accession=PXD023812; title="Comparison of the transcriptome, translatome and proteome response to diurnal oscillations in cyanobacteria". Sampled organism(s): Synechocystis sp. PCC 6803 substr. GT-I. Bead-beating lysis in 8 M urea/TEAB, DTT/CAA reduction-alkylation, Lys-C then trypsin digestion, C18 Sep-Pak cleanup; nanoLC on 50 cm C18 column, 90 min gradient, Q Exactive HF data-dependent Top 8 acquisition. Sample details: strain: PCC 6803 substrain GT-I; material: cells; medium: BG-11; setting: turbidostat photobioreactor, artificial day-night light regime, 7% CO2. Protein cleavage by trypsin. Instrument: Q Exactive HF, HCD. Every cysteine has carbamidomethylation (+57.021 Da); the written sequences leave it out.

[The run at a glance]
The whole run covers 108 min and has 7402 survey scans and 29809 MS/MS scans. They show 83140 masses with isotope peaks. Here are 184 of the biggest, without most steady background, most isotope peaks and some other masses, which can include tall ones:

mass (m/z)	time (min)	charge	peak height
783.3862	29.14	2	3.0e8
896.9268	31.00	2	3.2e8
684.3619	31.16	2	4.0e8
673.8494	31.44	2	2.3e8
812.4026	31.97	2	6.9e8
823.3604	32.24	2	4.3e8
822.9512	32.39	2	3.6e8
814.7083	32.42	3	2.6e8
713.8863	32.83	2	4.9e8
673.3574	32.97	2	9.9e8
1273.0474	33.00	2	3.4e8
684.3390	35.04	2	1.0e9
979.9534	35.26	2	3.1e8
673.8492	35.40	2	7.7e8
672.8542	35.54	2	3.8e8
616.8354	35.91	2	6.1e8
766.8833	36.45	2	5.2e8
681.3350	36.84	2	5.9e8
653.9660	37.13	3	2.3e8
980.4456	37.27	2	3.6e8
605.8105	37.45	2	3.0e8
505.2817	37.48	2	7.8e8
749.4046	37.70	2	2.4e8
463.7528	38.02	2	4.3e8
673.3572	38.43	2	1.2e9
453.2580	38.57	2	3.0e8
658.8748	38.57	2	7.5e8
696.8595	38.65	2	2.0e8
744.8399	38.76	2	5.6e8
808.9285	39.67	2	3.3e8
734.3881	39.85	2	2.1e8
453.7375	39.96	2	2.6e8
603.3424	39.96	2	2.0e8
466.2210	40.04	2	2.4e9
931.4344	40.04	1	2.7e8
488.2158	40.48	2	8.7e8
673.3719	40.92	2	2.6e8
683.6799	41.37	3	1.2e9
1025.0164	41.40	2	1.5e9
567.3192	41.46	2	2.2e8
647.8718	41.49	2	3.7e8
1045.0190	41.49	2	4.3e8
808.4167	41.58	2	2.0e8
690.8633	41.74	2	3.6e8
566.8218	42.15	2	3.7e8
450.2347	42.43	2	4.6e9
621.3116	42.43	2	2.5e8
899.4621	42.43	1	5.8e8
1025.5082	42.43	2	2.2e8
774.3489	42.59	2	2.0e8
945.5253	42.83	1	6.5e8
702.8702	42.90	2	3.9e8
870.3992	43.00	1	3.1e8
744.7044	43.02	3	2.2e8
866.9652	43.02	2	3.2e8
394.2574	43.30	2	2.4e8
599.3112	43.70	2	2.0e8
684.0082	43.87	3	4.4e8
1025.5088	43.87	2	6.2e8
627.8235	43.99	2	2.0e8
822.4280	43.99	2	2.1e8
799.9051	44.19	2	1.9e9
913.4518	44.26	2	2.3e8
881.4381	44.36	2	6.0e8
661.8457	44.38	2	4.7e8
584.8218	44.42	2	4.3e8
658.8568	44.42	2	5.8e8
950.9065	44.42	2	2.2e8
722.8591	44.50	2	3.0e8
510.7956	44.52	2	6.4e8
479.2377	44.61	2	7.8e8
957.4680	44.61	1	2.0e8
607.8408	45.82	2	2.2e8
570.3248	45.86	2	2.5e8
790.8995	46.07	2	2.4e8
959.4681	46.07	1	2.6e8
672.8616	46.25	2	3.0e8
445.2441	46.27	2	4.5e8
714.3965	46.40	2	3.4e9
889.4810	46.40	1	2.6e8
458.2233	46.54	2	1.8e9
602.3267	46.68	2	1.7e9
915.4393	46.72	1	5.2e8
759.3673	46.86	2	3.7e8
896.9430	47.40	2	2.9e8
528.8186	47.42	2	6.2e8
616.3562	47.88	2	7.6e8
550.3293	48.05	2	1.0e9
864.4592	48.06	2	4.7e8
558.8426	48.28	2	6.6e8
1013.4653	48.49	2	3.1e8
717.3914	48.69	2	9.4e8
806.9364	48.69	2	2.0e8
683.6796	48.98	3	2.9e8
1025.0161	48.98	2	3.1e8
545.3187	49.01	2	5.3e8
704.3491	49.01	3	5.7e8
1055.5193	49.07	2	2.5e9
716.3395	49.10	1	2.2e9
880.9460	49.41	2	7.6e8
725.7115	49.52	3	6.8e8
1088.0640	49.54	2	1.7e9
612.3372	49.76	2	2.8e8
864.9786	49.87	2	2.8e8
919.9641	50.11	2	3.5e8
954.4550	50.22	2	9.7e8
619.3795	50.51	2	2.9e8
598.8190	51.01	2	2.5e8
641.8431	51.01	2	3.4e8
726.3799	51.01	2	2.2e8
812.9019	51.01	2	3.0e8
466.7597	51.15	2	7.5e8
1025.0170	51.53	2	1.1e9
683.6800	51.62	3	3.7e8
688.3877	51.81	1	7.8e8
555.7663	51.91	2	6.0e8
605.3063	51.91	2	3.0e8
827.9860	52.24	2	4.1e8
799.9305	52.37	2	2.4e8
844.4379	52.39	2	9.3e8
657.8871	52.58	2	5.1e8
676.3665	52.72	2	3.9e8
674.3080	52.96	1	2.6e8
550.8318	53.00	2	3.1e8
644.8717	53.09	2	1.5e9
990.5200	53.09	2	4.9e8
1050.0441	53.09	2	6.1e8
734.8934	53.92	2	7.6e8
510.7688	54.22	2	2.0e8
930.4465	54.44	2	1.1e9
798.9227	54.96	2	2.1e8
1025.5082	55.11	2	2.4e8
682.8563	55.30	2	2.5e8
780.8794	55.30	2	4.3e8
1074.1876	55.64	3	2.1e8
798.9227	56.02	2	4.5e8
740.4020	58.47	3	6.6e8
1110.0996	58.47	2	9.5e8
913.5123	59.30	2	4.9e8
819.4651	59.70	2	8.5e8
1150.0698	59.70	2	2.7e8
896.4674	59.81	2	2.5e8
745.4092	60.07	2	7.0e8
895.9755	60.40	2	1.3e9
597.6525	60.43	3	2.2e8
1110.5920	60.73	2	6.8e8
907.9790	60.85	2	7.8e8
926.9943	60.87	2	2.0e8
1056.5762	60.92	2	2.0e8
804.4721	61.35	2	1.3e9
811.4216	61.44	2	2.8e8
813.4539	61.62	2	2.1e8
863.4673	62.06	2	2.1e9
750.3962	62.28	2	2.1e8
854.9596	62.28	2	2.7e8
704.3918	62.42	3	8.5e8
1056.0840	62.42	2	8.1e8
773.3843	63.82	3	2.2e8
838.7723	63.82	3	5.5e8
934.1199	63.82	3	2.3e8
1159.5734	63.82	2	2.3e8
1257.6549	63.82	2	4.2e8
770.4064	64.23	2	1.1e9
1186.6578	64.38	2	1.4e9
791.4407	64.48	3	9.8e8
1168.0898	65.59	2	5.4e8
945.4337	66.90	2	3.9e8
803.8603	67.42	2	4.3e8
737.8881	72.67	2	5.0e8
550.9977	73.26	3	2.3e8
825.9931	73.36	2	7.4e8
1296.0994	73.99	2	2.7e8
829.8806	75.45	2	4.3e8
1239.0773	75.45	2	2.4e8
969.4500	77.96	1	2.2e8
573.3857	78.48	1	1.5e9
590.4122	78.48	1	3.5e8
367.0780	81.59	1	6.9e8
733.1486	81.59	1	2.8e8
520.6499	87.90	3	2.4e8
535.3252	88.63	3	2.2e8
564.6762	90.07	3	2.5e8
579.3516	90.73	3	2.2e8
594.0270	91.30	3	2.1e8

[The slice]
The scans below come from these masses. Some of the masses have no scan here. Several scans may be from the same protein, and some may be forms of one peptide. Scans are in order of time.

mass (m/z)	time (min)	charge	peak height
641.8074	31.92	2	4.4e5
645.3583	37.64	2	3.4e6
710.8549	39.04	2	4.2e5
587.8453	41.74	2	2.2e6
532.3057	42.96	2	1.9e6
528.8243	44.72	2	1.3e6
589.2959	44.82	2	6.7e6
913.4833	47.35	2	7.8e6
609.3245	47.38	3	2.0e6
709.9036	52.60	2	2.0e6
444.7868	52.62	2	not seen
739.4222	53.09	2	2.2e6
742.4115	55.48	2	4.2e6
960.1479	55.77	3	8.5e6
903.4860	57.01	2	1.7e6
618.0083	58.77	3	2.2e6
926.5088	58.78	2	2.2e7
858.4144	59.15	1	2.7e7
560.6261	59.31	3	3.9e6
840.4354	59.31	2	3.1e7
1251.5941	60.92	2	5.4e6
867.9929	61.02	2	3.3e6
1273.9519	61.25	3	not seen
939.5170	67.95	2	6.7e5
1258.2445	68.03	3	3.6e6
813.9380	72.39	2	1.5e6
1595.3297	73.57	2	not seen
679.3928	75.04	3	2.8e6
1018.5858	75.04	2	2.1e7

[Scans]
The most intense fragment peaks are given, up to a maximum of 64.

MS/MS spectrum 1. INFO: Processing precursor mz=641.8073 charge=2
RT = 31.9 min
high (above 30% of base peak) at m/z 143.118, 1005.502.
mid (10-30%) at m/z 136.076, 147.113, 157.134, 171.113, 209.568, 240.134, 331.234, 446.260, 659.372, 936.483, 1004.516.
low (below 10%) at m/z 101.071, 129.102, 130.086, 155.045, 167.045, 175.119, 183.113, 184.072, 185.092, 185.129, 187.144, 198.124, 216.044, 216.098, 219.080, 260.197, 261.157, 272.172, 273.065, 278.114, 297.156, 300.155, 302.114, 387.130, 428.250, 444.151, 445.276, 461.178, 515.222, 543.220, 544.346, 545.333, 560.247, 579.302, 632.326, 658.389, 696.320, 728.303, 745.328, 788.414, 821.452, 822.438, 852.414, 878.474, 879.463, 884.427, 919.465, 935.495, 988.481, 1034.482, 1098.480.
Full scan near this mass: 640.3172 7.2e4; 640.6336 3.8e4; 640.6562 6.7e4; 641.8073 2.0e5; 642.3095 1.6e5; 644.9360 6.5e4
Candidate peptides:
#1 AIDMGVTTAEM[+15.9949]K, tentative
Protein: Sll5066 protein (sll5066, Q6ZER4), if the peptide is right
Fragment matches: 129.102 -> y1-H2O+ | 130.086 -> y1-NH3+ | 147.113 -> y1+ | 157.134 -> a2+ | 185.129 -> b2+ | 300.155 -> b3+ | 632.326 -> y6-CH4SO+ | 696.320 -> y6+ | 788.414 -> y8-CH4SO+ | 852.414 -> y8+ | 1034.482 -> y10-CH4SO+ | 1098.480 -> y10+

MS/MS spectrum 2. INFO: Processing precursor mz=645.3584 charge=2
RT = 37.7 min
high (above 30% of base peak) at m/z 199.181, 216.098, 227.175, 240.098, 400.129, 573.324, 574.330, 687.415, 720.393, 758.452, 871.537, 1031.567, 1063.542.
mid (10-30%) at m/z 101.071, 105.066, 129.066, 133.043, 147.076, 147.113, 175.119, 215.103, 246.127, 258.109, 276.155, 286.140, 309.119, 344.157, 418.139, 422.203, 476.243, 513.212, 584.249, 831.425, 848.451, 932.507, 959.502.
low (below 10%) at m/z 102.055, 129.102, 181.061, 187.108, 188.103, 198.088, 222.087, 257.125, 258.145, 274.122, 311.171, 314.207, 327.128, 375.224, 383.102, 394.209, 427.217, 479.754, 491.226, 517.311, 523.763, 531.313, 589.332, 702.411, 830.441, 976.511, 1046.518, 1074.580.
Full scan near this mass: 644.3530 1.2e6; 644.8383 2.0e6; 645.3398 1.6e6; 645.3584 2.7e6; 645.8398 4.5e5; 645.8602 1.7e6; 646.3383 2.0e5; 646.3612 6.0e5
Candidate peptides:
#1 LLSQQFPTVEK, confident
Protein: DNA ligase (ligA, P72588)
Fragment matches: 101.071 -> Imm-Q | 102.055 -> Imm-E | 129.102 -> y1-H2O+ | 147.113 -> y1+ | 199.181 -> a2+ | 227.175 -> b2+ | 258.145 -> y2-H2O+ | 276.155 -> y2+ | 314.207 -> b3+ | 344.157 -> int. SQQ | 375.224 -> y3+ | 427.217 -> int. PTVE | 479.754 -> y8-H2O++ | 491.226 -> int. SQQF | 523.763 -> y9-NH3++ | 573.324 -> y5+ | 720.393 -> y6+ | 830.441 -> y7-H2O+ | 831.425 -> y7-NH3+ | 848.451 -> y7+ | 976.511 -> y8+ | 1046.518 -> y9-NH3+ | 1063.542 -> y9+
Probable second peptide in the scan: EQCLALGTQLR (2+), giving 175.119 -> y1+ | 258.109 -> b2+ | 418.139 -> b3+ | 517.311 -> y4+ | 574.330 -> y5+ | 687.415 -> y6+ | 758.452 -> y7+ | 871.537 -> y8+ | 1031.567 -> y9+

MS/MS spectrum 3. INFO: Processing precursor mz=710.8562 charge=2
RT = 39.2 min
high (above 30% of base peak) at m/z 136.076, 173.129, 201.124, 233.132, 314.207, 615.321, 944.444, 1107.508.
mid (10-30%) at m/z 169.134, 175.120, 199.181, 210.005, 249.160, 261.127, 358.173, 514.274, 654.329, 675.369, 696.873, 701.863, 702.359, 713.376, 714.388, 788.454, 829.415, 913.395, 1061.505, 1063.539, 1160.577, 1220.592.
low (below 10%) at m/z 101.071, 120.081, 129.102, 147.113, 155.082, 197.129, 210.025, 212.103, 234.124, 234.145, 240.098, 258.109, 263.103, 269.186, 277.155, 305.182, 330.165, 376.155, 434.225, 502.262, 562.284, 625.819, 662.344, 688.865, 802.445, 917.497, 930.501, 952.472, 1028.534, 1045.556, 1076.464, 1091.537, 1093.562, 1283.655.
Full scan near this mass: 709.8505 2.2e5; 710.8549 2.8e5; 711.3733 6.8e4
Candidate peptides:
#1 M[+15.9949]LDQEILQEASK, confident
Protein: Sll1396 protein (sll1396, P72619)
Fragment matches: 101.071 -> Imm-Q | 129.102 -> y1-H2O+ | 147.113 -> y1+ | 197.129 -> b2-CH4SO+ | 233.132 -> a2+ | 234.145 -> y2+ | 261.127 -> b2+ | 305.182 -> y3+ | 376.155 -> b3+ | 434.225 -> y4+ | 514.274 -> y9-H2O++ | 562.284 -> y5+ | 675.369 -> y6+ | 788.454 -> y7+ | 917.497 -> y8+ | 1028.534 -> y9-NH3+ | 1045.556 -> y9+ | 1160.577 -> y10+

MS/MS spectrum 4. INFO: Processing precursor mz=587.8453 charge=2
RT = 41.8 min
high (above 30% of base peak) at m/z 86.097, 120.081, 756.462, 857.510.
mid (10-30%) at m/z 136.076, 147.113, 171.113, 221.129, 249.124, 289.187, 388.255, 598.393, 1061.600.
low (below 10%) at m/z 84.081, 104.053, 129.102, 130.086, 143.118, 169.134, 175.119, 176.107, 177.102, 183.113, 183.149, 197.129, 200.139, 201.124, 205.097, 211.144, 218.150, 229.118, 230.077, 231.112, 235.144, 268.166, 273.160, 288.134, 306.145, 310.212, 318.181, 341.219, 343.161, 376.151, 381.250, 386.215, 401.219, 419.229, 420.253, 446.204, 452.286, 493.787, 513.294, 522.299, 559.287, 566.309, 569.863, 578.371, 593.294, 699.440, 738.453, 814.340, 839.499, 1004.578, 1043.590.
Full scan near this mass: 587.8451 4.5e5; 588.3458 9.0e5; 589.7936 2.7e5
Candidate peptides:
#1 IGFTGTPIVAAK, confident
Protein: Type I restriction enzyme endonuclease subunit (slr6102, Q6YRQ2)
Fragment matches: 84.081 -> Imm-K-NH3 | 86.097 -> Imm-L/I | 120.081 -> Imm-F | 129.102 -> y1-H2O+ | 130.086 -> y1-NH3+ | 143.118 -> a2+ | 147.113 -> y1+ | 171.113 -> b2+ | 177.102 -> int. GF-CO | 183.149 -> int. PI-CO | 200.139 -> y2-H2O+ | 201.124 -> y2-NH3+ | 205.097 -> int. GF | 211.144 -> int. PI | 218.150 -> y2+ | 221.129 -> int. FT-CO | 231.112 -> int. FT-H2O | 249.124 -> int. FT | 288.134 -> int. GFT-H2O | 289.187 -> y3+ | 306.145 -> int. GFT | 310.212 -> int. PIV | 318.181 -> b3+ | 341.219 -> y7-H2O++ | 381.250 -> int. PIVA | 388.255 -> y4+ | 401.219 -> b4-H2O+ | 419.229 -> b4+ | 420.253 -> y9-H2O++ | 452.286 -> int. PIVAA | 493.787 -> y10-H2O++ | 522.299 -> y11-H2O++ | 559.287 -> b6-H2O+ | 598.393 -> y6+ | 699.440 -> y7+ | 738.453 -> y8-H2O+ | 756.462 -> y8+ | 839.499 -> y9-H2O+ | 857.510 -> y9+ | 1004.578 -> y10+ | 1043.590 -> y11-H2O+ | 1061.600 -> y11+

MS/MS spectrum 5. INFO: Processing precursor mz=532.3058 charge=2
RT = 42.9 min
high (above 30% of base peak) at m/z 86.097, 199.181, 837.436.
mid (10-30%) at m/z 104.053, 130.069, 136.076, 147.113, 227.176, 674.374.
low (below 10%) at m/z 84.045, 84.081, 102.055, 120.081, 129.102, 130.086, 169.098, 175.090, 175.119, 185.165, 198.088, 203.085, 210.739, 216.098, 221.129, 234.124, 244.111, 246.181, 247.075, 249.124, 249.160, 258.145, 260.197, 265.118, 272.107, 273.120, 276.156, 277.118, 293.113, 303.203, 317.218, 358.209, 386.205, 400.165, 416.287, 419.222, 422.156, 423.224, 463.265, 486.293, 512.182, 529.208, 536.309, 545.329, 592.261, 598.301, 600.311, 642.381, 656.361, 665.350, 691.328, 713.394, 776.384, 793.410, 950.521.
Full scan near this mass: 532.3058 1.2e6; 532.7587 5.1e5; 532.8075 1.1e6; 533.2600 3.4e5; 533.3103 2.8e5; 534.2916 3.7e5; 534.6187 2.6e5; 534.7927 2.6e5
Candidate peptides:
#1 LLYEELGVK, confident
Protein: Sll1222 protein (sll1222, P74023)
Fragment matches: 84.045 -> Imm-E-H2O | 84.081 -> Imm-K-NH3 | 86.097 -> Imm-L/I | 102.055 -> Imm-E | 129.102 -> y1-H2O+ | 130.086 -> y1-NH3+ | 136.076 -> Imm-Y | 147.113 -> y1+ | 199.181 -> a2+ | 227.176 -> b2+ | 246.181 -> y2+ | 265.118 -> int. YE-CO | 293.113 -> int. YE | 303.203 -> y3+ | 416.287 -> y4+ | 419.222 -> y7++ | 422.156 -> int. YEE | 545.329 -> y5+ | 656.361 -> y6-H2O+ | 674.374 -> y6+ | 837.436 -> y7+ | 950.521 -> y8+

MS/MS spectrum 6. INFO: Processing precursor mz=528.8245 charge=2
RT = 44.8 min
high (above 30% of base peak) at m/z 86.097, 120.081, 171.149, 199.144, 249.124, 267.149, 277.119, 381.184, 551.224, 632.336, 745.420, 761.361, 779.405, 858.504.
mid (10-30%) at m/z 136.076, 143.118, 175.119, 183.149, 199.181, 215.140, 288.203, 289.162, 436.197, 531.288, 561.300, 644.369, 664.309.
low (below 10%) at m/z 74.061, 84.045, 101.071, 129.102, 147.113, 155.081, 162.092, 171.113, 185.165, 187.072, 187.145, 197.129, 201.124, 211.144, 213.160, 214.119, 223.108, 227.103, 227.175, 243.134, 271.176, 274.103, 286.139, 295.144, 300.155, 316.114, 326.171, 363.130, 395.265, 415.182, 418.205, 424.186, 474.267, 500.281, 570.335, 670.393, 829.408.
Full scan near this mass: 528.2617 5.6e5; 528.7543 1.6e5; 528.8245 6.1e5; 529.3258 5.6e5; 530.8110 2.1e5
Candidate peptides:
#1 VVITLLENR, confident
Protein: DNA ligase (ligA, P72588)
Fragment matches: 74.061 -> Imm-T | 84.045 -> Imm-E-H2O | 86.097 -> Imm-L/I | 171.149 -> a2+ | 175.119 -> y1+ | 199.144 -> b2+ | 289.162 -> y2+ | 395.265 -> b4-H2O+ | 418.205 -> y3+ | 531.288 -> y4+ | 644.369 -> y5+ | 745.420 -> y6+ | 858.504 -> y7+

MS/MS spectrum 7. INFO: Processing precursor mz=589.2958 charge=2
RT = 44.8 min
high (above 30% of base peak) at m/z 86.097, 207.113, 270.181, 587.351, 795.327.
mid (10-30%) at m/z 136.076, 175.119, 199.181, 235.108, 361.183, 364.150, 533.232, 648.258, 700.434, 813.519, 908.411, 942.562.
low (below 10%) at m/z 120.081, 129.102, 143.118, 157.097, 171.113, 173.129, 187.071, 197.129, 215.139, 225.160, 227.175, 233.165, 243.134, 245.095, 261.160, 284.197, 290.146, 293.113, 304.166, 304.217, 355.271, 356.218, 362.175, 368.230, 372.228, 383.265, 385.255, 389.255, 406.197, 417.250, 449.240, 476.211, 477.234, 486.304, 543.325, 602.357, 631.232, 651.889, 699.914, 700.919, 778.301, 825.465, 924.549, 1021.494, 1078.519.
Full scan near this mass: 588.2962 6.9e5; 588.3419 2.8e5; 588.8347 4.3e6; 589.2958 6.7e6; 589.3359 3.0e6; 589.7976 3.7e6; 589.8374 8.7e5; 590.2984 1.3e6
Candidate peptides:
#1 VGLIFDGDADR, confident
Protein: Slr1334 protein (slr1334, P74027)
Fragment matches: 86.097 -> Imm-L/I | 120.081 -> Imm-F | 129.102 -> a2+ | 143.118 -> int. GL-CO | 157.097 -> b2+ | 171.113 -> int. GL | 175.119 -> y1+ | 187.071 -> int. DA | 199.181 -> int. LI-CO | 227.175 -> int. LI | 233.165 -> int. IF-CO | 261.160 -> int. IF | 270.181 -> b3+ | 284.197 -> int. GLI | 290.146 -> y2+ | 355.271 -> a4+ | 361.183 -> y3+ | 383.265 -> b4+ | 476.211 -> y4+ | 533.232 -> y5+ | 631.232 -> y6-NH3+ | 648.258 -> y6+ | 778.301 -> y7-NH3+ | 795.327 -> y7+ | 908.411 -> y8+ | 1021.494 -> y9+ | 1078.519 -> y10+

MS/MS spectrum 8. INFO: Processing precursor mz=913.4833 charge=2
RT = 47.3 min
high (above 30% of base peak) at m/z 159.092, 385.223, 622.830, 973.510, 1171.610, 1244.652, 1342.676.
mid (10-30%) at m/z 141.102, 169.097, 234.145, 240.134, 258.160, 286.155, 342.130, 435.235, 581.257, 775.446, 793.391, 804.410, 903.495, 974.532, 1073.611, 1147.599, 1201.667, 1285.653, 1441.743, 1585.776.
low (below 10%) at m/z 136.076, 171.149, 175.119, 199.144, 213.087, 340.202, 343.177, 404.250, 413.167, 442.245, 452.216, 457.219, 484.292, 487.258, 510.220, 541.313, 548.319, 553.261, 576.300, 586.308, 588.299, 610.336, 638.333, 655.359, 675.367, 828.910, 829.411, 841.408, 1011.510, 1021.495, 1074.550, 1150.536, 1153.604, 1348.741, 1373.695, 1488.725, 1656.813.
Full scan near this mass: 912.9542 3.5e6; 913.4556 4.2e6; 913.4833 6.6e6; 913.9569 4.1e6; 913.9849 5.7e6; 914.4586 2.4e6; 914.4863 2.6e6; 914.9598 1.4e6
Candidate peptides:
#1 VVWVGNPTPAQELPYR, confident
Protein: Slr1668 protein (slr1668, P74673)
Fragment matches: 136.076 -> Imm-Y | 141.102 -> int. PA-CO | 159.092 -> Imm-W | 169.097 -> int. PA | 171.149 -> a2+ | 175.119 -> y1+ | 199.144 -> b2+ | 258.160 -> int. VW-CO | 286.155 -> int. VW | 343.177 -> int. WVG | 385.223 -> b3+ | 435.235 -> y3+ | 442.245 -> int. VWVG | 457.219 -> int. WVGN | 484.292 -> b4+ | 487.258 -> y8++ | 541.313 -> b5+ | 548.319 -> y4+ | 586.308 -> y10++ | 638.333 -> b6-NH3+ | 655.359 -> b6+ | 973.510 -> y8+ | 1074.550 -> y9+ | 1153.604 -> y10-H2O+ | 1171.610 -> y10+ | 1285.653 -> y11+ | 1342.676 -> y12+ | 1441.743 -> y13+

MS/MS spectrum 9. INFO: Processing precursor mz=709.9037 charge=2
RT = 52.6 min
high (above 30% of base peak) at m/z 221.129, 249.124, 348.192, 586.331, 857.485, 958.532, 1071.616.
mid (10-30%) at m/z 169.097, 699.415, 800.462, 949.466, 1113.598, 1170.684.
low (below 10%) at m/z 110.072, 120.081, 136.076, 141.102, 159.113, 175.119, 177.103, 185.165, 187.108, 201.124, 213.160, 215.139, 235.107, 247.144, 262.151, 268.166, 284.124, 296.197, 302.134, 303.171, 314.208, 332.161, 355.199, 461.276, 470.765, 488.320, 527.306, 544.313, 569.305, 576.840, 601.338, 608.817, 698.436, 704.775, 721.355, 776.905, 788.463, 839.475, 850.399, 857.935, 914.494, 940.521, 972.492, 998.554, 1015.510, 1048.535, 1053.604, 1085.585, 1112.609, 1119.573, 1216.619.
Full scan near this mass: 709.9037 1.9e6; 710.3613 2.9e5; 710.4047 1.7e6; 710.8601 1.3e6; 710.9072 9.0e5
Candidate peptides:
#1 TFVLTGTLPNLSR, confident
Protein: DNA ligase (ligA, P72588)
Fragment matches: 120.081 -> Imm-F | 175.119 -> y1+ | 185.165 -> int. VL-CO | 201.124 -> int. LS | 213.160 -> int. VL | 215.139 -> int. LT | 221.129 -> a2+ | 247.144 -> int. FV | 249.124 -> b2+ | 262.151 -> y2+ | 296.197 -> int. VLT-H2O | 314.208 -> int. VLT | 348.192 -> b3+ | 461.276 -> b4+ | 470.765 -> y9-H2O++ | 527.306 -> y10-H2O++ | 544.313 -> b5-H2O+ | 569.305 -> y5-NH3+ | 576.840 -> y11-H2O++ | 586.331 -> y5+ | 601.338 -> b6-H2O+ | 699.415 -> y6+ | 800.462 -> y7+ | 839.475 -> y8-H2O+ | 857.485 -> y8+ | 940.521 -> y9-H2O+ | 958.532 -> y9+ | 1053.604 -> y10-H2O+ | 1071.616 -> y10+ | 1170.684 -> y11+

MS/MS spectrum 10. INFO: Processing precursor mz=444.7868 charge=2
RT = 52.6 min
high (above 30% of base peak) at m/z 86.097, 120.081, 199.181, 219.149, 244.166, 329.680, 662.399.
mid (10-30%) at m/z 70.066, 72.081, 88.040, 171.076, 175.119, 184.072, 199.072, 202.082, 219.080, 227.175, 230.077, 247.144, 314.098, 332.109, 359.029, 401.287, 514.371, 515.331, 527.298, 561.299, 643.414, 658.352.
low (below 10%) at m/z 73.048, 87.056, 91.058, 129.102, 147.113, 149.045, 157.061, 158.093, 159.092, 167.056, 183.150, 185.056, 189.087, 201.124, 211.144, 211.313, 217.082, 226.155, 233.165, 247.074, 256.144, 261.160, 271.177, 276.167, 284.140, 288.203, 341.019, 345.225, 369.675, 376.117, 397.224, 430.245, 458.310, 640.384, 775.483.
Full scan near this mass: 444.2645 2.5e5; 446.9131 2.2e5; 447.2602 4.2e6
Candidate peptides:
#1 ILFGLGIR, confident
Protein: DNA ligase (ligA, P72588)
Fragment matches: 86.097 -> Imm-L/I | 120.081 -> Imm-F | 158.093 -> y1-NH3+ | 175.119 -> y1+ | 199.181 -> a2+ | 227.175 -> b2+ | 271.177 -> y2-NH3+ | 288.203 -> y2+ | 345.225 -> y3+ | 458.310 -> y4+ | 515.331 -> y5+ | 662.399 -> y6+ | 775.483 -> y7+

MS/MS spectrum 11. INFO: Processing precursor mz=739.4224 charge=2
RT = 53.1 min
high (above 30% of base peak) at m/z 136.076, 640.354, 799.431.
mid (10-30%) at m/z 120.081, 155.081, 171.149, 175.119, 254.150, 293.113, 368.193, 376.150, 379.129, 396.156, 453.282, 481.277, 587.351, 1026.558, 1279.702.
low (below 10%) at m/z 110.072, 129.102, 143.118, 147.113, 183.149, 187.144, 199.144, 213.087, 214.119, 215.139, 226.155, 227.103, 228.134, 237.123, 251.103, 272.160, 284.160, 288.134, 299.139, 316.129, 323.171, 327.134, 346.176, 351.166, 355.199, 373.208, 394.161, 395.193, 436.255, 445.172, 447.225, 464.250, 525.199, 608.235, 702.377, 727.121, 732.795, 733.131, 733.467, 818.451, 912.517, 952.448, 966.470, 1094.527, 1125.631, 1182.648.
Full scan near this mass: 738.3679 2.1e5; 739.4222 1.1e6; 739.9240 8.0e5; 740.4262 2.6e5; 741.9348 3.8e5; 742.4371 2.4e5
Candidate peptides:
#1 VVPGVNIPDALIDR, confident
Protein: Methylenetetrahydrofolate reductase (slr2141, P73677)
Fragment matches: 171.149 -> a2+ | 175.119 -> y1+ | 199.144 -> b2+ | 254.150 -> int. VPG | 368.193 -> int. PGVN | 481.277 -> int. PGVNI | 587.351 -> y5+ | 640.354 -> y12++ | 702.377 -> y6+ | 799.431 -> y7+ | 912.517 -> y8+ | 1026.558 -> y9+ | 1125.631 -> y10+ | 1182.648 -> y11+ | 1279.702 -> y12+

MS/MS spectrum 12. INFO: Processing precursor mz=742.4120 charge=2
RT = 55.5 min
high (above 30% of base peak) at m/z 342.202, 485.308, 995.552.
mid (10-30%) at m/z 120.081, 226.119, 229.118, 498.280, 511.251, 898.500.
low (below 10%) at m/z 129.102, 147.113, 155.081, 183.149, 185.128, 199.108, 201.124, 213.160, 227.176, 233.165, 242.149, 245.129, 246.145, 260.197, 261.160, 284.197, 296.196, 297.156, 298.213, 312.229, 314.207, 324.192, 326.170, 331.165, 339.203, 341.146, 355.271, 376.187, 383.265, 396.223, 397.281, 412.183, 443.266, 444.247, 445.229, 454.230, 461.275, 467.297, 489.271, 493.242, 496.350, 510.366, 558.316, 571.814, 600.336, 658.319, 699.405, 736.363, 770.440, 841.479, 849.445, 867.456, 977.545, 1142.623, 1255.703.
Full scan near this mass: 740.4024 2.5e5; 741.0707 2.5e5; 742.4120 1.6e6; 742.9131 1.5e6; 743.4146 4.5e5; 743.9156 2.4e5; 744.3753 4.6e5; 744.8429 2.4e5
Candidate peptides:
#1 LDLFPGAAVDPQLK, confident
Protein: Methylenetetrahydrofolate reductase (slr2141, P73677)
Fragment matches: 120.081 -> Imm-F | 129.102 -> y1-H2O+ | 147.113 -> y1+ | 155.081 -> int. PG | 201.124 -> a2+ | 226.119 -> int. PQ | 229.118 -> b2+ | 233.165 -> int. LF-CO | 242.149 -> int. QL | 245.129 -> int. FP | 260.197 -> y2+ | 261.160 -> int. LF | 297.156 -> int. PGAA | 314.207 -> a3+ | 324.192 -> b3-H2O+ | 339.203 -> int. PQL | 341.146 -> int. DPQ | 342.202 -> b3+ | 376.187 -> int. DLF | 396.223 -> int. PGAAV | 454.230 -> int. DPQL | 461.275 -> a4+ | 467.297 -> y4-H2O+ | 485.308 -> y4+ | 489.271 -> b4+ | 498.280 -> y10++ | 511.251 -> int. PGAAVD | 571.814 -> y11++ | 600.336 -> y5+ | 699.405 -> y6+ | 770.440 -> y7+ | 841.479 -> y8+ | 898.500 -> y9+ | 977.545 -> y10-H2O+ | 995.552 -> y10+ | 1142.623 -> y11+ | 1255.703 -> y12+

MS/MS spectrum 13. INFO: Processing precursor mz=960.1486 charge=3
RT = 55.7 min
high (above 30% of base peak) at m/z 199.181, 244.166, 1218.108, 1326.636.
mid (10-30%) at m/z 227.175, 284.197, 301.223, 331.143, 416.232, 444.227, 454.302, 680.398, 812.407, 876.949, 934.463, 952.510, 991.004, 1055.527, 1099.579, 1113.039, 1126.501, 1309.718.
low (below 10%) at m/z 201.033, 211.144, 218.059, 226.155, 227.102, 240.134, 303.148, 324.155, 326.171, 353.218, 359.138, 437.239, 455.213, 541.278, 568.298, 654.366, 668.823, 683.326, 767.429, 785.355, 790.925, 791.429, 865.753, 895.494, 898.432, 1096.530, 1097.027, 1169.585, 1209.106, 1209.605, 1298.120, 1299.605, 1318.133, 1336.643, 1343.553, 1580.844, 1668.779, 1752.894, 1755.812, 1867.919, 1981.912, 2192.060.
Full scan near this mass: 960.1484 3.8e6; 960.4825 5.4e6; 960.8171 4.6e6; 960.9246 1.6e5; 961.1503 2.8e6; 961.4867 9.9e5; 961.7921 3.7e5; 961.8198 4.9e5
Candidate peptides:
#1 LLGCPIDEIN[+0.9840]GDRDPLFGGASPEPLPK, confident
Protein: Slr1334 protein (slr1334, P74027)
Fragment matches: 199.181 -> a2+ | 211.144 -> int. PI | 218.059 -> int. GC | 226.155 -> y2-H2O+ | 227.102 -> int. PE | 227.175 -> b2+ | 244.166 -> y2+ | 284.197 -> b3+ | 324.155 -> int. PEP | 326.171 -> int. PID | 331.143 -> int. LGC | 416.232 -> a4+ | 437.239 -> int. PEPL | 444.227 -> b4+ | 454.302 -> y4+ | 455.213 -> int. PIDE | 541.278 -> b5+ | 568.298 -> int. PIDEI | 654.366 -> b6+ | 680.398 -> y6+ | 683.326 -> int. PIDEIN[+0.9840] | 767.429 -> y7+ | 790.925 -> y15++ | 791.429 -> y15++ M+1 | 865.753 -> y24+++ | 876.949 -> y17++ | 895.494 -> y9+ | 898.432 -> b8+ | 934.463 -> y18++ | 952.510 -> y10+ | 991.004 -> y19++ | 1055.527 -> y20++ | 1099.579 -> y11+ | 1113.039 -> y21++ | 1169.585 -> y22++ | 1209.106 -> y23-H2O++ | 1209.605 -> y23-NH3++ | 1218.108 -> y23++ | 1298.120 -> y24++ | 1309.718 -> y13+ | 1318.133 -> b25++ | 1326.636 -> y25++ | 1580.844 -> y15+ | 1752.894 -> y17+ | 1867.919 -> y18+

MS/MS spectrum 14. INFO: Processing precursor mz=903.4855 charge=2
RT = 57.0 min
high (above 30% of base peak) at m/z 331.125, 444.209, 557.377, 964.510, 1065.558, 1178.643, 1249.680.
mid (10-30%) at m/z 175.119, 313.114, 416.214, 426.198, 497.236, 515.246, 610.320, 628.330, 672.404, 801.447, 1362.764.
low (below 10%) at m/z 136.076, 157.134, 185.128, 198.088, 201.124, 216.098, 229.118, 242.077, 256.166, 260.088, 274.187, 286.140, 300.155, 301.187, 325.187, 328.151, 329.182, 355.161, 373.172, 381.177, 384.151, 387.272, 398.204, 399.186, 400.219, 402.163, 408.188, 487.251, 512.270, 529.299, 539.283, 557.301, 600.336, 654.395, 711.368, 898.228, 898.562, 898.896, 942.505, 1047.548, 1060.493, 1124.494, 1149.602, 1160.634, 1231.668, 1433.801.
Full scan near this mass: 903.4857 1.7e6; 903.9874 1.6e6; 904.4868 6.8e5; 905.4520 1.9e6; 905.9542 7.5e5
Candidate peptides:
#1 IDGSAIALTYEN[+0.9840]GLLVR, confident
Protein: DNA ligase (ligA, P72588)
Fragment matches: 136.076 -> Imm-Y | 157.134 -> int. AI-CO | 175.119 -> y1+ | 185.128 -> int. AI | 198.088 -> int. GSA-H2O | 201.124 -> a2+ | 216.098 -> int. GSA | 229.118 -> b2+ | 242.077 -> int. DGS-H2O | 256.166 -> int. AIA | 260.088 -> int. DGS | 274.187 -> y2+ | 286.140 -> b3+ | 329.182 -> int. GSAI | 331.125 -> int. DGSA | 355.161 -> b4-H2O+ | 373.172 -> b4+ | 387.272 -> y3+ | 416.214 -> a5+ | 426.198 -> b5-H2O+ | 444.209 -> b5+ | 539.283 -> b6-H2O+ | 557.377 -> y5+ | 600.336 -> a7+ | 610.320 -> b7-H2O+ | 628.330 -> b7+ | 672.404 -> y6+ | 801.447 -> y7+ | 964.510 -> y8+ | 1047.548 -> y9-H2O+ | 1065.558 -> y9+ | 1160.634 -> y10-H2O+ | 1178.643 -> y10+ | 1231.668 -> y11-H2O+ | 1249.680 -> y11+ | 1362.764 -> y12+ | 1433.801 -> y13+

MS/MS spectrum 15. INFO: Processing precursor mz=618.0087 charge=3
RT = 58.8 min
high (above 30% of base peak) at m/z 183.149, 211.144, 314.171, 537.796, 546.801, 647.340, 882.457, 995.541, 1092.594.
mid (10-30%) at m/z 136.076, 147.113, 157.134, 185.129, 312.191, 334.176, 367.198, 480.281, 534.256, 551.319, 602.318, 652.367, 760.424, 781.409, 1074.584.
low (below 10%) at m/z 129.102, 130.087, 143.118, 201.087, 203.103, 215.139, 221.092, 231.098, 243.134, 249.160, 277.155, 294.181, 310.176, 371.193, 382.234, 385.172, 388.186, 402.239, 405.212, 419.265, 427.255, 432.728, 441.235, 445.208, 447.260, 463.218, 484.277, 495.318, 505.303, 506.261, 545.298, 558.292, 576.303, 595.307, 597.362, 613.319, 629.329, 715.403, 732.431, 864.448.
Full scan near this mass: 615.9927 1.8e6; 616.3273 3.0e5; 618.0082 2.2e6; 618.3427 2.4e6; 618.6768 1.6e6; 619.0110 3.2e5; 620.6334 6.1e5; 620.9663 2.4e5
Candidate peptides:
#1 LAELYGIPLTETAIGYK, confident
Protein: Slr1334 protein (slr1334, P74027)
Fragment matches: 129.102 -> y1-H2O+ | 130.087 -> y1-NH3+ | 136.076 -> Imm-Y | 147.113 -> y1+ | 157.134 -> a2+ | 183.149 -> int. IP-CO | 185.129 -> b2+ | 201.087 -> int. AE | 203.103 -> int. TE-CO | 211.144 -> int. IP | 215.139 -> int. LT | 221.092 -> int. YG | 231.098 -> int. TE | 243.134 -> int. EL | 249.160 -> int. LY-CO | 277.155 -> int. LY | 294.181 -> int. PLT-H2O | 310.176 -> y2+ | 312.191 -> int. PLT | 314.171 -> b3+ | 334.176 -> int. LYG | 367.198 -> y3+ | 405.212 -> int. AIGY | 427.255 -> b4+ | 432.728 -> y8-H2O++ | 441.235 -> int. PLTE | 447.260 -> int. LYGI | 463.218 -> int. ELYG | 480.281 -> y4+ | 537.796 -> y10-H2O++ | 546.801 -> y10++ | 551.319 -> y5+ | 613.319 -> int. PLTETA | 629.329 -> b6-H2O+ | 647.340 -> b6+ | 652.367 -> y6+ | 732.431 -> a7+ | 760.424 -> b7+ | 781.409 -> y7+ | 864.448 -> y8-H2O+ | 882.457 -> y8+ | 995.541 -> y9+ | 1074.584 -> y10-H2O+ | 1092.594 -> y10+

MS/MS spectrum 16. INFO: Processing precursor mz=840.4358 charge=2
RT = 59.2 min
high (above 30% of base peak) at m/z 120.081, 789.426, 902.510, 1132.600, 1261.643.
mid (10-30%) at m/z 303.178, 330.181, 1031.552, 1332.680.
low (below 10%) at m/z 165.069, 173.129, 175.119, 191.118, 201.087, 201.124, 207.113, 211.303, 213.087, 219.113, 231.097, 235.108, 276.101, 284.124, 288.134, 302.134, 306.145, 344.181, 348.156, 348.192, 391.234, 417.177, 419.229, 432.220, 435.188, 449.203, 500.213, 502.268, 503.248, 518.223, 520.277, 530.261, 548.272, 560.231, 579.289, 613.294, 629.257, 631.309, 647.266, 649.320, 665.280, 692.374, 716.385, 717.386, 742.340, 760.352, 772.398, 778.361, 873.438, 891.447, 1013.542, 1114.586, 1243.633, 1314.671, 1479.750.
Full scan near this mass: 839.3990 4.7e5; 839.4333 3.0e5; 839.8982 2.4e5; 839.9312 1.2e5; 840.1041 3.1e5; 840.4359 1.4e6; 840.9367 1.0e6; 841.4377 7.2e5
Candidate peptides:
#1 LSFAETELPLFEQR, confident
Protein: ATP synthase gamma chain (atpG, P17253)
Fragment matches: 120.081 -> Imm-F | 173.129 -> a2+ | 175.119 -> y1+ | 191.118 -> int. FA-CO | 201.087 -> int. AE | 201.124 -> b2+ | 207.113 -> int. SF-CO | 213.087 -> int. ET-H2O | 219.113 -> int. FA | 231.097 -> int. ET | 235.108 -> int. SF | 284.124 -> int. AET-H2O | 288.134 -> int. SFA-H2O | 302.134 -> int. AET | 303.178 -> y2+ | 306.145 -> int. SFA | 330.181 -> b3-H2O+ | 344.181 -> int. TEL | 348.156 -> int. FAE | 348.192 -> b3+ | 391.234 -> a4+ | 419.229 -> b4+ | 432.220 -> y3+ | 435.188 -> int. SFAE | 449.203 -> int. FAET | 520.277 -> a5+ | 530.261 -> b5-H2O+ | 548.272 -> b5+ | 579.289 -> y4+ | 631.309 -> b6-H2O+ | 649.320 -> b6+ | 692.374 -> y5+ | 760.352 -> b7-H2O+ | 772.398 -> y6-NH3+ | 778.361 -> b7+ | 789.426 -> y6+ | 873.438 -> b8-H2O+ | 891.447 -> b8+ | 902.510 -> y7+ | 1013.542 -> y8-H2O+ | 1031.552 -> y8+ | 1114.586 -> y9-H2O+ | 1132.600 -> y9+ | 1243.633 -> y10-H2O+ | 1261.643 -> y10+ | 1314.671 -> y11-H2O+ | 1332.680 -> y11+ | 1479.750 -> y12+

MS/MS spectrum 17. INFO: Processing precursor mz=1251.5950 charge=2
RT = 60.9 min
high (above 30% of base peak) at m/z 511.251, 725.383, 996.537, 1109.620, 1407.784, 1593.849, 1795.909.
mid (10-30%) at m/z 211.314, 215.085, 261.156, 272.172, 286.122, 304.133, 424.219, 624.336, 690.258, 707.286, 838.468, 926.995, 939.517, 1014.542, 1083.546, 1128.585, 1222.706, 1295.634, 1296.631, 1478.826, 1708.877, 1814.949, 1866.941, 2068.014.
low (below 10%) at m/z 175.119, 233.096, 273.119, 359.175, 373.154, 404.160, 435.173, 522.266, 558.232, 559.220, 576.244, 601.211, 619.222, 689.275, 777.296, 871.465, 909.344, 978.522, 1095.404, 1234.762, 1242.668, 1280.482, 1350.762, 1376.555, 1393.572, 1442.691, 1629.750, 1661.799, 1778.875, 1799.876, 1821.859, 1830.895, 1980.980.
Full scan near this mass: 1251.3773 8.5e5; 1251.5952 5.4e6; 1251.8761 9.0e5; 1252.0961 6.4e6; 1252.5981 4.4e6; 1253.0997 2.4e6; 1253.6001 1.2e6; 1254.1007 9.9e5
Candidate peptides:
#1 MTAMSNASDN[+0.9840]AGQLIGTLTLSYNK, confident
Protein: ATP synthase gamma chain (atpG, P17253)
Fragment matches: 215.085 -> b2-H2O+ | 233.096 -> b2+ | 261.156 -> y2+ | 273.119 -> int. SNA | 286.122 -> b3-H2O+ | 304.133 -> b3+ | 404.160 -> int. AMSN | 424.219 -> y3+ | 435.173 -> b4+ | 511.251 -> y4+ | 619.222 -> b6-NH3+ | 624.336 -> y5+ | 689.275 -> b7-H2O+ | 690.258 -> b7-NH3+ | 707.286 -> b7+ | 725.383 -> y6+ | 777.296 -> b8-NH3+ | 838.468 -> y7+ | 909.344 -> b9+ | 939.517 -> y8+ | 978.522 -> y9-H2O+ | 996.537 -> y9+ | 1095.404 -> b11+ | 1109.620 -> y10+ | 1222.706 -> y11+ | 1280.482 -> b13+ | 1350.762 -> y12+ | 1376.555 -> b14-NH3+ | 1393.572 -> b14+ | 1407.784 -> y13+ | 1478.826 -> y14+ | 1593.849 -> y15+ | 1708.877 -> y16+ | 1778.875 -> y17-NH3+ | 1795.909 -> y17+ | 1866.941 -> y18+ | 1980.980 -> y19+ | 2068.014 -> y20+

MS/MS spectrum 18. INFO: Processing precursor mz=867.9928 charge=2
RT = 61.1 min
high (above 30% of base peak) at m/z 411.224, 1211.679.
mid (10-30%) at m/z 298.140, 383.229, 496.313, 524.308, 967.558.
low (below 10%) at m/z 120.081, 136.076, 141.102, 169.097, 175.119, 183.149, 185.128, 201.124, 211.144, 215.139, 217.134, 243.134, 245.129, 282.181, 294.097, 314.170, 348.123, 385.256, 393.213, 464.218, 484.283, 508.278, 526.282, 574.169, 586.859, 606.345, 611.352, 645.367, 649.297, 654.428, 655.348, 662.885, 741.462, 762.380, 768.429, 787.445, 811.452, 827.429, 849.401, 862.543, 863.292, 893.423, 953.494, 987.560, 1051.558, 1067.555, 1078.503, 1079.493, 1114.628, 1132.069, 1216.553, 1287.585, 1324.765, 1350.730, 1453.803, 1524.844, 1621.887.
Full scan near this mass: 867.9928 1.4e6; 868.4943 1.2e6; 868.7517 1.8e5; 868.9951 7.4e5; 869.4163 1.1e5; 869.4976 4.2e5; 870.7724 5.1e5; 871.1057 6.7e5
Candidate peptides:
#1 IPAELPFPESGLVPLR, confident
Protein: Dihydroorotase (pyrC, P74438)
Fragment matches: 120.081 -> Imm-F | 141.102 -> int. PA-CO | 169.097 -> int. PA | 175.119 -> y1+ | 183.149 -> a2+ | 211.144 -> b2+ | 215.139 -> int. EL-CO | 217.134 -> int. PF-CO | 243.134 -> int. EL | 245.129 -> int. PF | 282.181 -> b3+ | 298.140 -> int. PAE | 314.170 -> int. AEL | 383.229 -> a4+ | 385.256 -> y3+ | 393.213 -> b4-H2O+ | 411.224 -> b4+ | 484.283 -> y9++ | 496.313 -> a5+ | 508.278 -> int. PAELP | 524.308 -> b5+ | 606.345 -> y11++ | 654.428 -> y6+ | 655.348 -> int. PAELPF | 662.885 -> y12++ | 741.462 -> y7+ | 768.429 -> b7+ | 811.452 -> y15++ | 967.558 -> y9+ | 1114.628 -> y10+ | 1211.679 -> y11+ | 1324.765 -> y12+ | 1350.730 -> b13+ | 1453.803 -> y13+ | 1524.844 -> y14+ | 1621.887 -> y15+

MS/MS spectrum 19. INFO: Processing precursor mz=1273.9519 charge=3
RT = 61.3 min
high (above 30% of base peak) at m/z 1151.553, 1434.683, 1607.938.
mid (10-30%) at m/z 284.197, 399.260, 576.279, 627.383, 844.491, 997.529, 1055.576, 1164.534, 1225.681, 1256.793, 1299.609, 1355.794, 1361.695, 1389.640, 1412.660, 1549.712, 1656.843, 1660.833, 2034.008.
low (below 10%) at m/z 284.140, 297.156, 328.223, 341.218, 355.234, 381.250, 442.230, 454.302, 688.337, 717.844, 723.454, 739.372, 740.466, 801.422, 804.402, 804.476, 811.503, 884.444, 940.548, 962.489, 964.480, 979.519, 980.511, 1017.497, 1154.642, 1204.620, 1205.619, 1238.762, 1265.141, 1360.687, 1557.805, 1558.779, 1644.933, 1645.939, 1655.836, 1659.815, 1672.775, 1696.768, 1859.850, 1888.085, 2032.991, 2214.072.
Candidate peptides:
#1 IEAQLQNSLPQPQAGGSLQYFDPWPSYCQGLQAK, fairly confident
Protein: Slr1334 protein (slr1334, P74027)
Fragment matches: 297.156 -> int. PQA | 442.230 -> b4+ | 576.279 -> y10++ | 717.844 -> y12++ | 804.402 -> y7+ | 884.444 -> b8+ | 979.519 -> b9-H2O+ | 980.511 -> b9-NH3+ | 997.529 -> b9+ | 1151.553 -> y10+ | 1204.620 -> b11-H2O+ | 1205.619 -> b11-NH3+ | 1299.609 -> y23++ | 1434.683 -> y12+ | 1549.712 -> y13+ | 1557.805 -> b15-H2O+ | 1558.779 -> b15-NH3+ | 1696.768 -> y14+ | 1859.850 -> y15+

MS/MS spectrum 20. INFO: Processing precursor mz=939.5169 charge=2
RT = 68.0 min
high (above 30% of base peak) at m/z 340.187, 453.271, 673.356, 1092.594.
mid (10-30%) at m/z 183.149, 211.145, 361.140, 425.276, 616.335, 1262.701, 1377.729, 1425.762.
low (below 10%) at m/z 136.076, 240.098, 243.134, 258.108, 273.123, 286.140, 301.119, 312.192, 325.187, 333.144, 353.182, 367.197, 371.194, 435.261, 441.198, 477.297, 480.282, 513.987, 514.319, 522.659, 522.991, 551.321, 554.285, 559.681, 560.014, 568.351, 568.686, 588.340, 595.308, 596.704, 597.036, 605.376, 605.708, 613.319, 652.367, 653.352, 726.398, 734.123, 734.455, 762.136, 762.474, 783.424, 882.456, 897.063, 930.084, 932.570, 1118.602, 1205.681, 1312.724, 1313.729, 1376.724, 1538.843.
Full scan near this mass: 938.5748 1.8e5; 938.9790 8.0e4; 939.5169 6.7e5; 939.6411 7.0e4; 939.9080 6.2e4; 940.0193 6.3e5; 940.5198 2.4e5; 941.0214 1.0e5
Against scan 15, this peptide measures about 26.01 Da heavier. Shared peaks include scan 15's y3+, y4+, y5+, y6+, y8+ and y10+. Shifted by that mass: that scan's b2+ to 211.145, b3+ to 340.187, b4+ to 453.271, b6+ to 673.356.
Candidate peptides:
#1 [+26.0157]-LAELYGIPLTETAIGYK, fairly confident
Protein: Slr1334 protein (slr1334, P74027)
Fragment matches: 136.076 -> Imm-Y | 183.149 -> a2+ | 211.145 -> b2+ | 243.134 -> int. EL | 312.192 -> a3+ | 340.187 -> b3+ | 367.197 -> y3+ | 425.276 -> a4+ | 435.261 -> b4-H2O+ | 453.271 -> b4+ | 480.282 -> y4+ | 551.321 -> y5+ | 588.340 -> a5+ | 613.319 -> int. PLTETA | 616.335 -> b5+ | 652.367 -> y6+ | 673.356 -> b6+ | 882.456 -> y8+ | 1092.594 -> y10+ | 1205.681 -> y11+ | 1262.701 -> y12+ | 1425.762 -> y13+ | 1538.843 -> y14+

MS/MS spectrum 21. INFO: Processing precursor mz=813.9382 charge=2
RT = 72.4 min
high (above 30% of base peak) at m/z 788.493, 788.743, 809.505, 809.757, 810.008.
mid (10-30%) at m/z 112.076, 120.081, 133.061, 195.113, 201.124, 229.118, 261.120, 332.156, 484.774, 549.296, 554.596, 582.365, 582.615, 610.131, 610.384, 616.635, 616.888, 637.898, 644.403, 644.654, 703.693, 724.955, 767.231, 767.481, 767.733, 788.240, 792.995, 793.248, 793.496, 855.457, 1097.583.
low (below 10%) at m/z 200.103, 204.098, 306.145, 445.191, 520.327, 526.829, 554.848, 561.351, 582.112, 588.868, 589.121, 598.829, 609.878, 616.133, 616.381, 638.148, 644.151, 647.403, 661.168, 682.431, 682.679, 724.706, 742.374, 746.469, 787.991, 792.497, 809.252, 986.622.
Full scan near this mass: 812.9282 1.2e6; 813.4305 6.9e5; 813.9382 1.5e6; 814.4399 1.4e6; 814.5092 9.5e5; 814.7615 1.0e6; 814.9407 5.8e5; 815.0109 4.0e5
Candidate peptides:
#1 QAAITQELLEVVAGAN, fairly confident
Protein: ATP synthase gamma chain (atpG, P17253)
Fragment matches: 133.061 -> y1+ | 200.103 -> b2+ | 204.098 -> y2+ | 261.120 -> y3+ | 332.156 -> y4+ | 742.374 -> b7+ | 855.457 -> b8+ | 1097.583 -> b10+

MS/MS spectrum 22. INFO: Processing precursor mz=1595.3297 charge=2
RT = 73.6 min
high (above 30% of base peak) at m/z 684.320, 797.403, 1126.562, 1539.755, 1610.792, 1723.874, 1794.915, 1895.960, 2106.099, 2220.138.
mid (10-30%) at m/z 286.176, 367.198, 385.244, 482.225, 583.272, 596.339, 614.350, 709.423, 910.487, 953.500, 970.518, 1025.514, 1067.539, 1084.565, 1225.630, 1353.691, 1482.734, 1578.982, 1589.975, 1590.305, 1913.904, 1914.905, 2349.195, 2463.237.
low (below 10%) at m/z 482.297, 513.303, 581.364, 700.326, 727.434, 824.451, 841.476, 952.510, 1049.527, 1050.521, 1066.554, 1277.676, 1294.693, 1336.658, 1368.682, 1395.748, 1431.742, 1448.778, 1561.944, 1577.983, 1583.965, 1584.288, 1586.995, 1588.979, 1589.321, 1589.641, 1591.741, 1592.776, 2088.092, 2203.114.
Candidate peptides:
#1 TALVQTLNENPLTAIAGEQVTDLLTTDGYK, confident
Protein: Slr1334 protein (slr1334, P74027)
Fragment matches: 286.176 -> b3+ | 367.198 -> y3+ | 385.244 -> b4+ | 482.225 -> y4+ | 513.303 -> b5+ | 583.272 -> y5+ | 596.339 -> b6-H2O+ | 614.350 -> b6+ | 684.320 -> y6+ | 709.423 -> b7-H2O+ | 727.434 -> b7+ | 797.403 -> y7+ | 824.451 -> b8-NH3+ | 841.476 -> b8+ | 910.487 -> y8+ | 952.510 -> b9-H2O+ | 953.500 -> b9-NH3+ | 970.518 -> b9+ | 1025.514 -> y9+ | 1066.554 -> b10-H2O+ | 1067.539 -> b10-NH3+ | 1084.565 -> b10+ | 1126.562 -> y10+ | 1225.630 -> y11+ | 1277.676 -> b12-NH3+ | 1294.693 -> b12+ | 1336.658 -> y12-NH3+ | 1353.691 -> y12+ | 1395.748 -> b13+ | 1448.778 -> b14-H2O+ | 1482.734 -> y13+ | 1539.755 -> y14+ | 1592.776 -> y15-H2O+ | 1610.792 -> y15+ | 1723.874 -> y16+ | 1794.915 -> y17+ | 1895.960 -> y18+ | 2088.092 -> y20-H2O+ | 2106.099 -> y20+ | 2203.114 -> y21-NH3+ | 2220.138 -> y21+ | 2349.195 -> y22+ | 2463.237 -> y23+

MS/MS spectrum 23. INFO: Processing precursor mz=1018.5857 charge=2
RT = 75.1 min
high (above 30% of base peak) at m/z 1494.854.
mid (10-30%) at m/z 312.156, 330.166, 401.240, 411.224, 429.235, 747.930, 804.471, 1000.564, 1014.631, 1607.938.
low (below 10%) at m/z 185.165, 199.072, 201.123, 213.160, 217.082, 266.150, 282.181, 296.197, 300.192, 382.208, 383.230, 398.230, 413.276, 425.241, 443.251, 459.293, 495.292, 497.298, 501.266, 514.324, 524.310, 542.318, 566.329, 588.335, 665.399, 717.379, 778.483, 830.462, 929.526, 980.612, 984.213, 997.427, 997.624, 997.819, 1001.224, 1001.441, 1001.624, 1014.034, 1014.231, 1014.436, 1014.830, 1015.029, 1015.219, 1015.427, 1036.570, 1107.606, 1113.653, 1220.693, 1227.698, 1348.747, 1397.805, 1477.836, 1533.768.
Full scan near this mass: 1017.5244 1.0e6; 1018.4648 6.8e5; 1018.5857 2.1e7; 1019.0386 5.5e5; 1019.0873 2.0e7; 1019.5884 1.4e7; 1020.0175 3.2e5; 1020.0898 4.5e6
Candidate peptides:
#1 ESLVLPGLNLAVLEEALQK, confident
Protein: Sll1222 protein (sll1222, P74023)
Fragment matches: 185.165 -> int. LV-CO | 199.072 -> b2-H2O+ | 201.123 -> int. SL | 213.160 -> int. LV | 217.082 -> b2+ | 282.181 -> int. SLV-H2O | 300.192 -> int. SLV | 312.156 -> b3-H2O+ | 330.166 -> b3+ | 382.208 -> int. PGLN | 401.240 -> a4+ | 411.224 -> b4-H2O+ | 413.276 -> int. SLVL | 429.235 -> b4+ | 459.293 -> y4+ | 495.292 -> int. PGLNL | 514.324 -> a5+ | 524.310 -> b5-H2O+ | 542.318 -> b5+ | 566.329 -> int. PGLNLA | 588.335 -> y5+ | 717.379 -> y6+ | 747.930 -> y14++ | 804.471 -> y15++ | 830.462 -> y7+ | 929.526 -> y8+ | 1000.564 -> y9+ | 1113.653 -> y10+ | 1227.698 -> y11+ | 1397.805 -> y13+ | 1477.836 -> y14-NH3+ | 1494.854 -> y14+ | 1607.938 -> y15+

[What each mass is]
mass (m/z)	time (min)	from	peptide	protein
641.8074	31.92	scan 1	AIDMGVTTAEM[+15.9949]K (only a guess)	Sll5066 protein (Q6ZER4), if the peptide is right
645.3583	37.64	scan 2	LLSQQFPTVEK	ligA
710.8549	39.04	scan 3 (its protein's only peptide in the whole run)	M[+15.9949]LDQEILQEASK	Sll1396 protein (P72619) (rests on one peptide)
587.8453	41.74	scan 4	IGFTGTPIVAAK	Type I restriction enzyme endonuclease subunit (Q6YRQ2)
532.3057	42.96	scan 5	LLYEELGVK	Sll1222 protein (P74023)
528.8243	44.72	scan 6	VVITLLENR	ligA
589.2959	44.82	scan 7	VGLIFDGDADR	Slr1334 protein (P74027)
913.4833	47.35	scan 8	VVWVGNPTPAQELPYR	Slr1668 protein (P74673)
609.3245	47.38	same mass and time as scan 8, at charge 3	VVWVGNPTPAQELPYR	Slr1668 protein (P74673)
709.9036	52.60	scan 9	TFVLTGTLPNLSR	ligA
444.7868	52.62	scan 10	ILFGLGIR	ligA
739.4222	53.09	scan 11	VVPGVNIPDALIDR	Methylenetetrahydrofolate reductase (P73677)
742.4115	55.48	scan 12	LDLFPGAAVDPQLK	Methylenetetrahydrofolate reductase (P73677)
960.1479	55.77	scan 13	LLGCPIDEIN[+0.9840]GDRDPLFGGASPEPLPK	Slr1334 protein (P74027)
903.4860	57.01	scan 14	IDGSAIALTYEN[+0.9840]GLLVR	ligA
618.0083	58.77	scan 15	LAELYGIPLTETAIGYK	Slr1334 protein (P74027)
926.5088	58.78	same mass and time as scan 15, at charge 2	LAELYGIPLTETAIGYK	Slr1334 protein (P74027)
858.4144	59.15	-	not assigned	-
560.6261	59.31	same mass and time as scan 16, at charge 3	LSFAETELPLFEQR	atpG
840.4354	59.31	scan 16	LSFAETELPLFEQR	atpG
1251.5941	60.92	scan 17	MTAMSNASDN[+0.9840]AGQLIGTLTLSYNK	atpG
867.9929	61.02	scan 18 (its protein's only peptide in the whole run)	IPAELPFPESGLVPLR	pyrC (rests on one peptide)
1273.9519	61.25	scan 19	IEAQLQNSLPQPQAGGSLQYFDPWPSYCQGLQAK	Slr1334 protein (P74027)
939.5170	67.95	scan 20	[+26.0157]-LAELYGIPLTETAIGYK	Slr1334 protein (P74027)
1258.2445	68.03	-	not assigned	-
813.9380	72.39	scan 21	QAAITQELLEVVAGAN	atpG
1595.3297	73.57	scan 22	TALVQTLNENPLTAIAGEQVTDLLTTDGYK	Slr1334 protein (P74027)
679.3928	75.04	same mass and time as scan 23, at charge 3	ESLVLPGLNLAVLEEALQK	Sll1222 protein (P74023)
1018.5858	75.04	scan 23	ESLVLPGLNLAVLEEALQK	Sll1222 protein (P74023)

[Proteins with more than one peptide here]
- Scans 2, 6, 9, 10 and 14: 5 peptides of DNA ligase (ligA, P72588). These scans cover residues 115-131, 456-464, 509-516, 525-535 and 600-612 of its 669 residues.
- Scans 5 and 23: 2 peptides of Sll1222 protein (sll1222, P74023). These scans cover residues 141-149 and 176-194 of its 212 residues.
- Scans 7, 13, 15, 19, 20 and 22: 5 peptides of Slr1334 protein (slr1334, P74027). These scans cover residues 137-170, 203-229, 251-261, 308-324 and 405-434 of its 490 residues.
- Scans 11 and 12: 2 peptides of Methylenetetrahydrofolate reductase (slr2141, P73677). These scans cover residues 195-208 and 273-286 of its 340 residues.
- Scans 16, 17 and 21: 3 peptides of ATP synthase gamma chain (atpG, P17253). These scans cover residues 60-73, 271-294 and 297-312 of its 314 residues.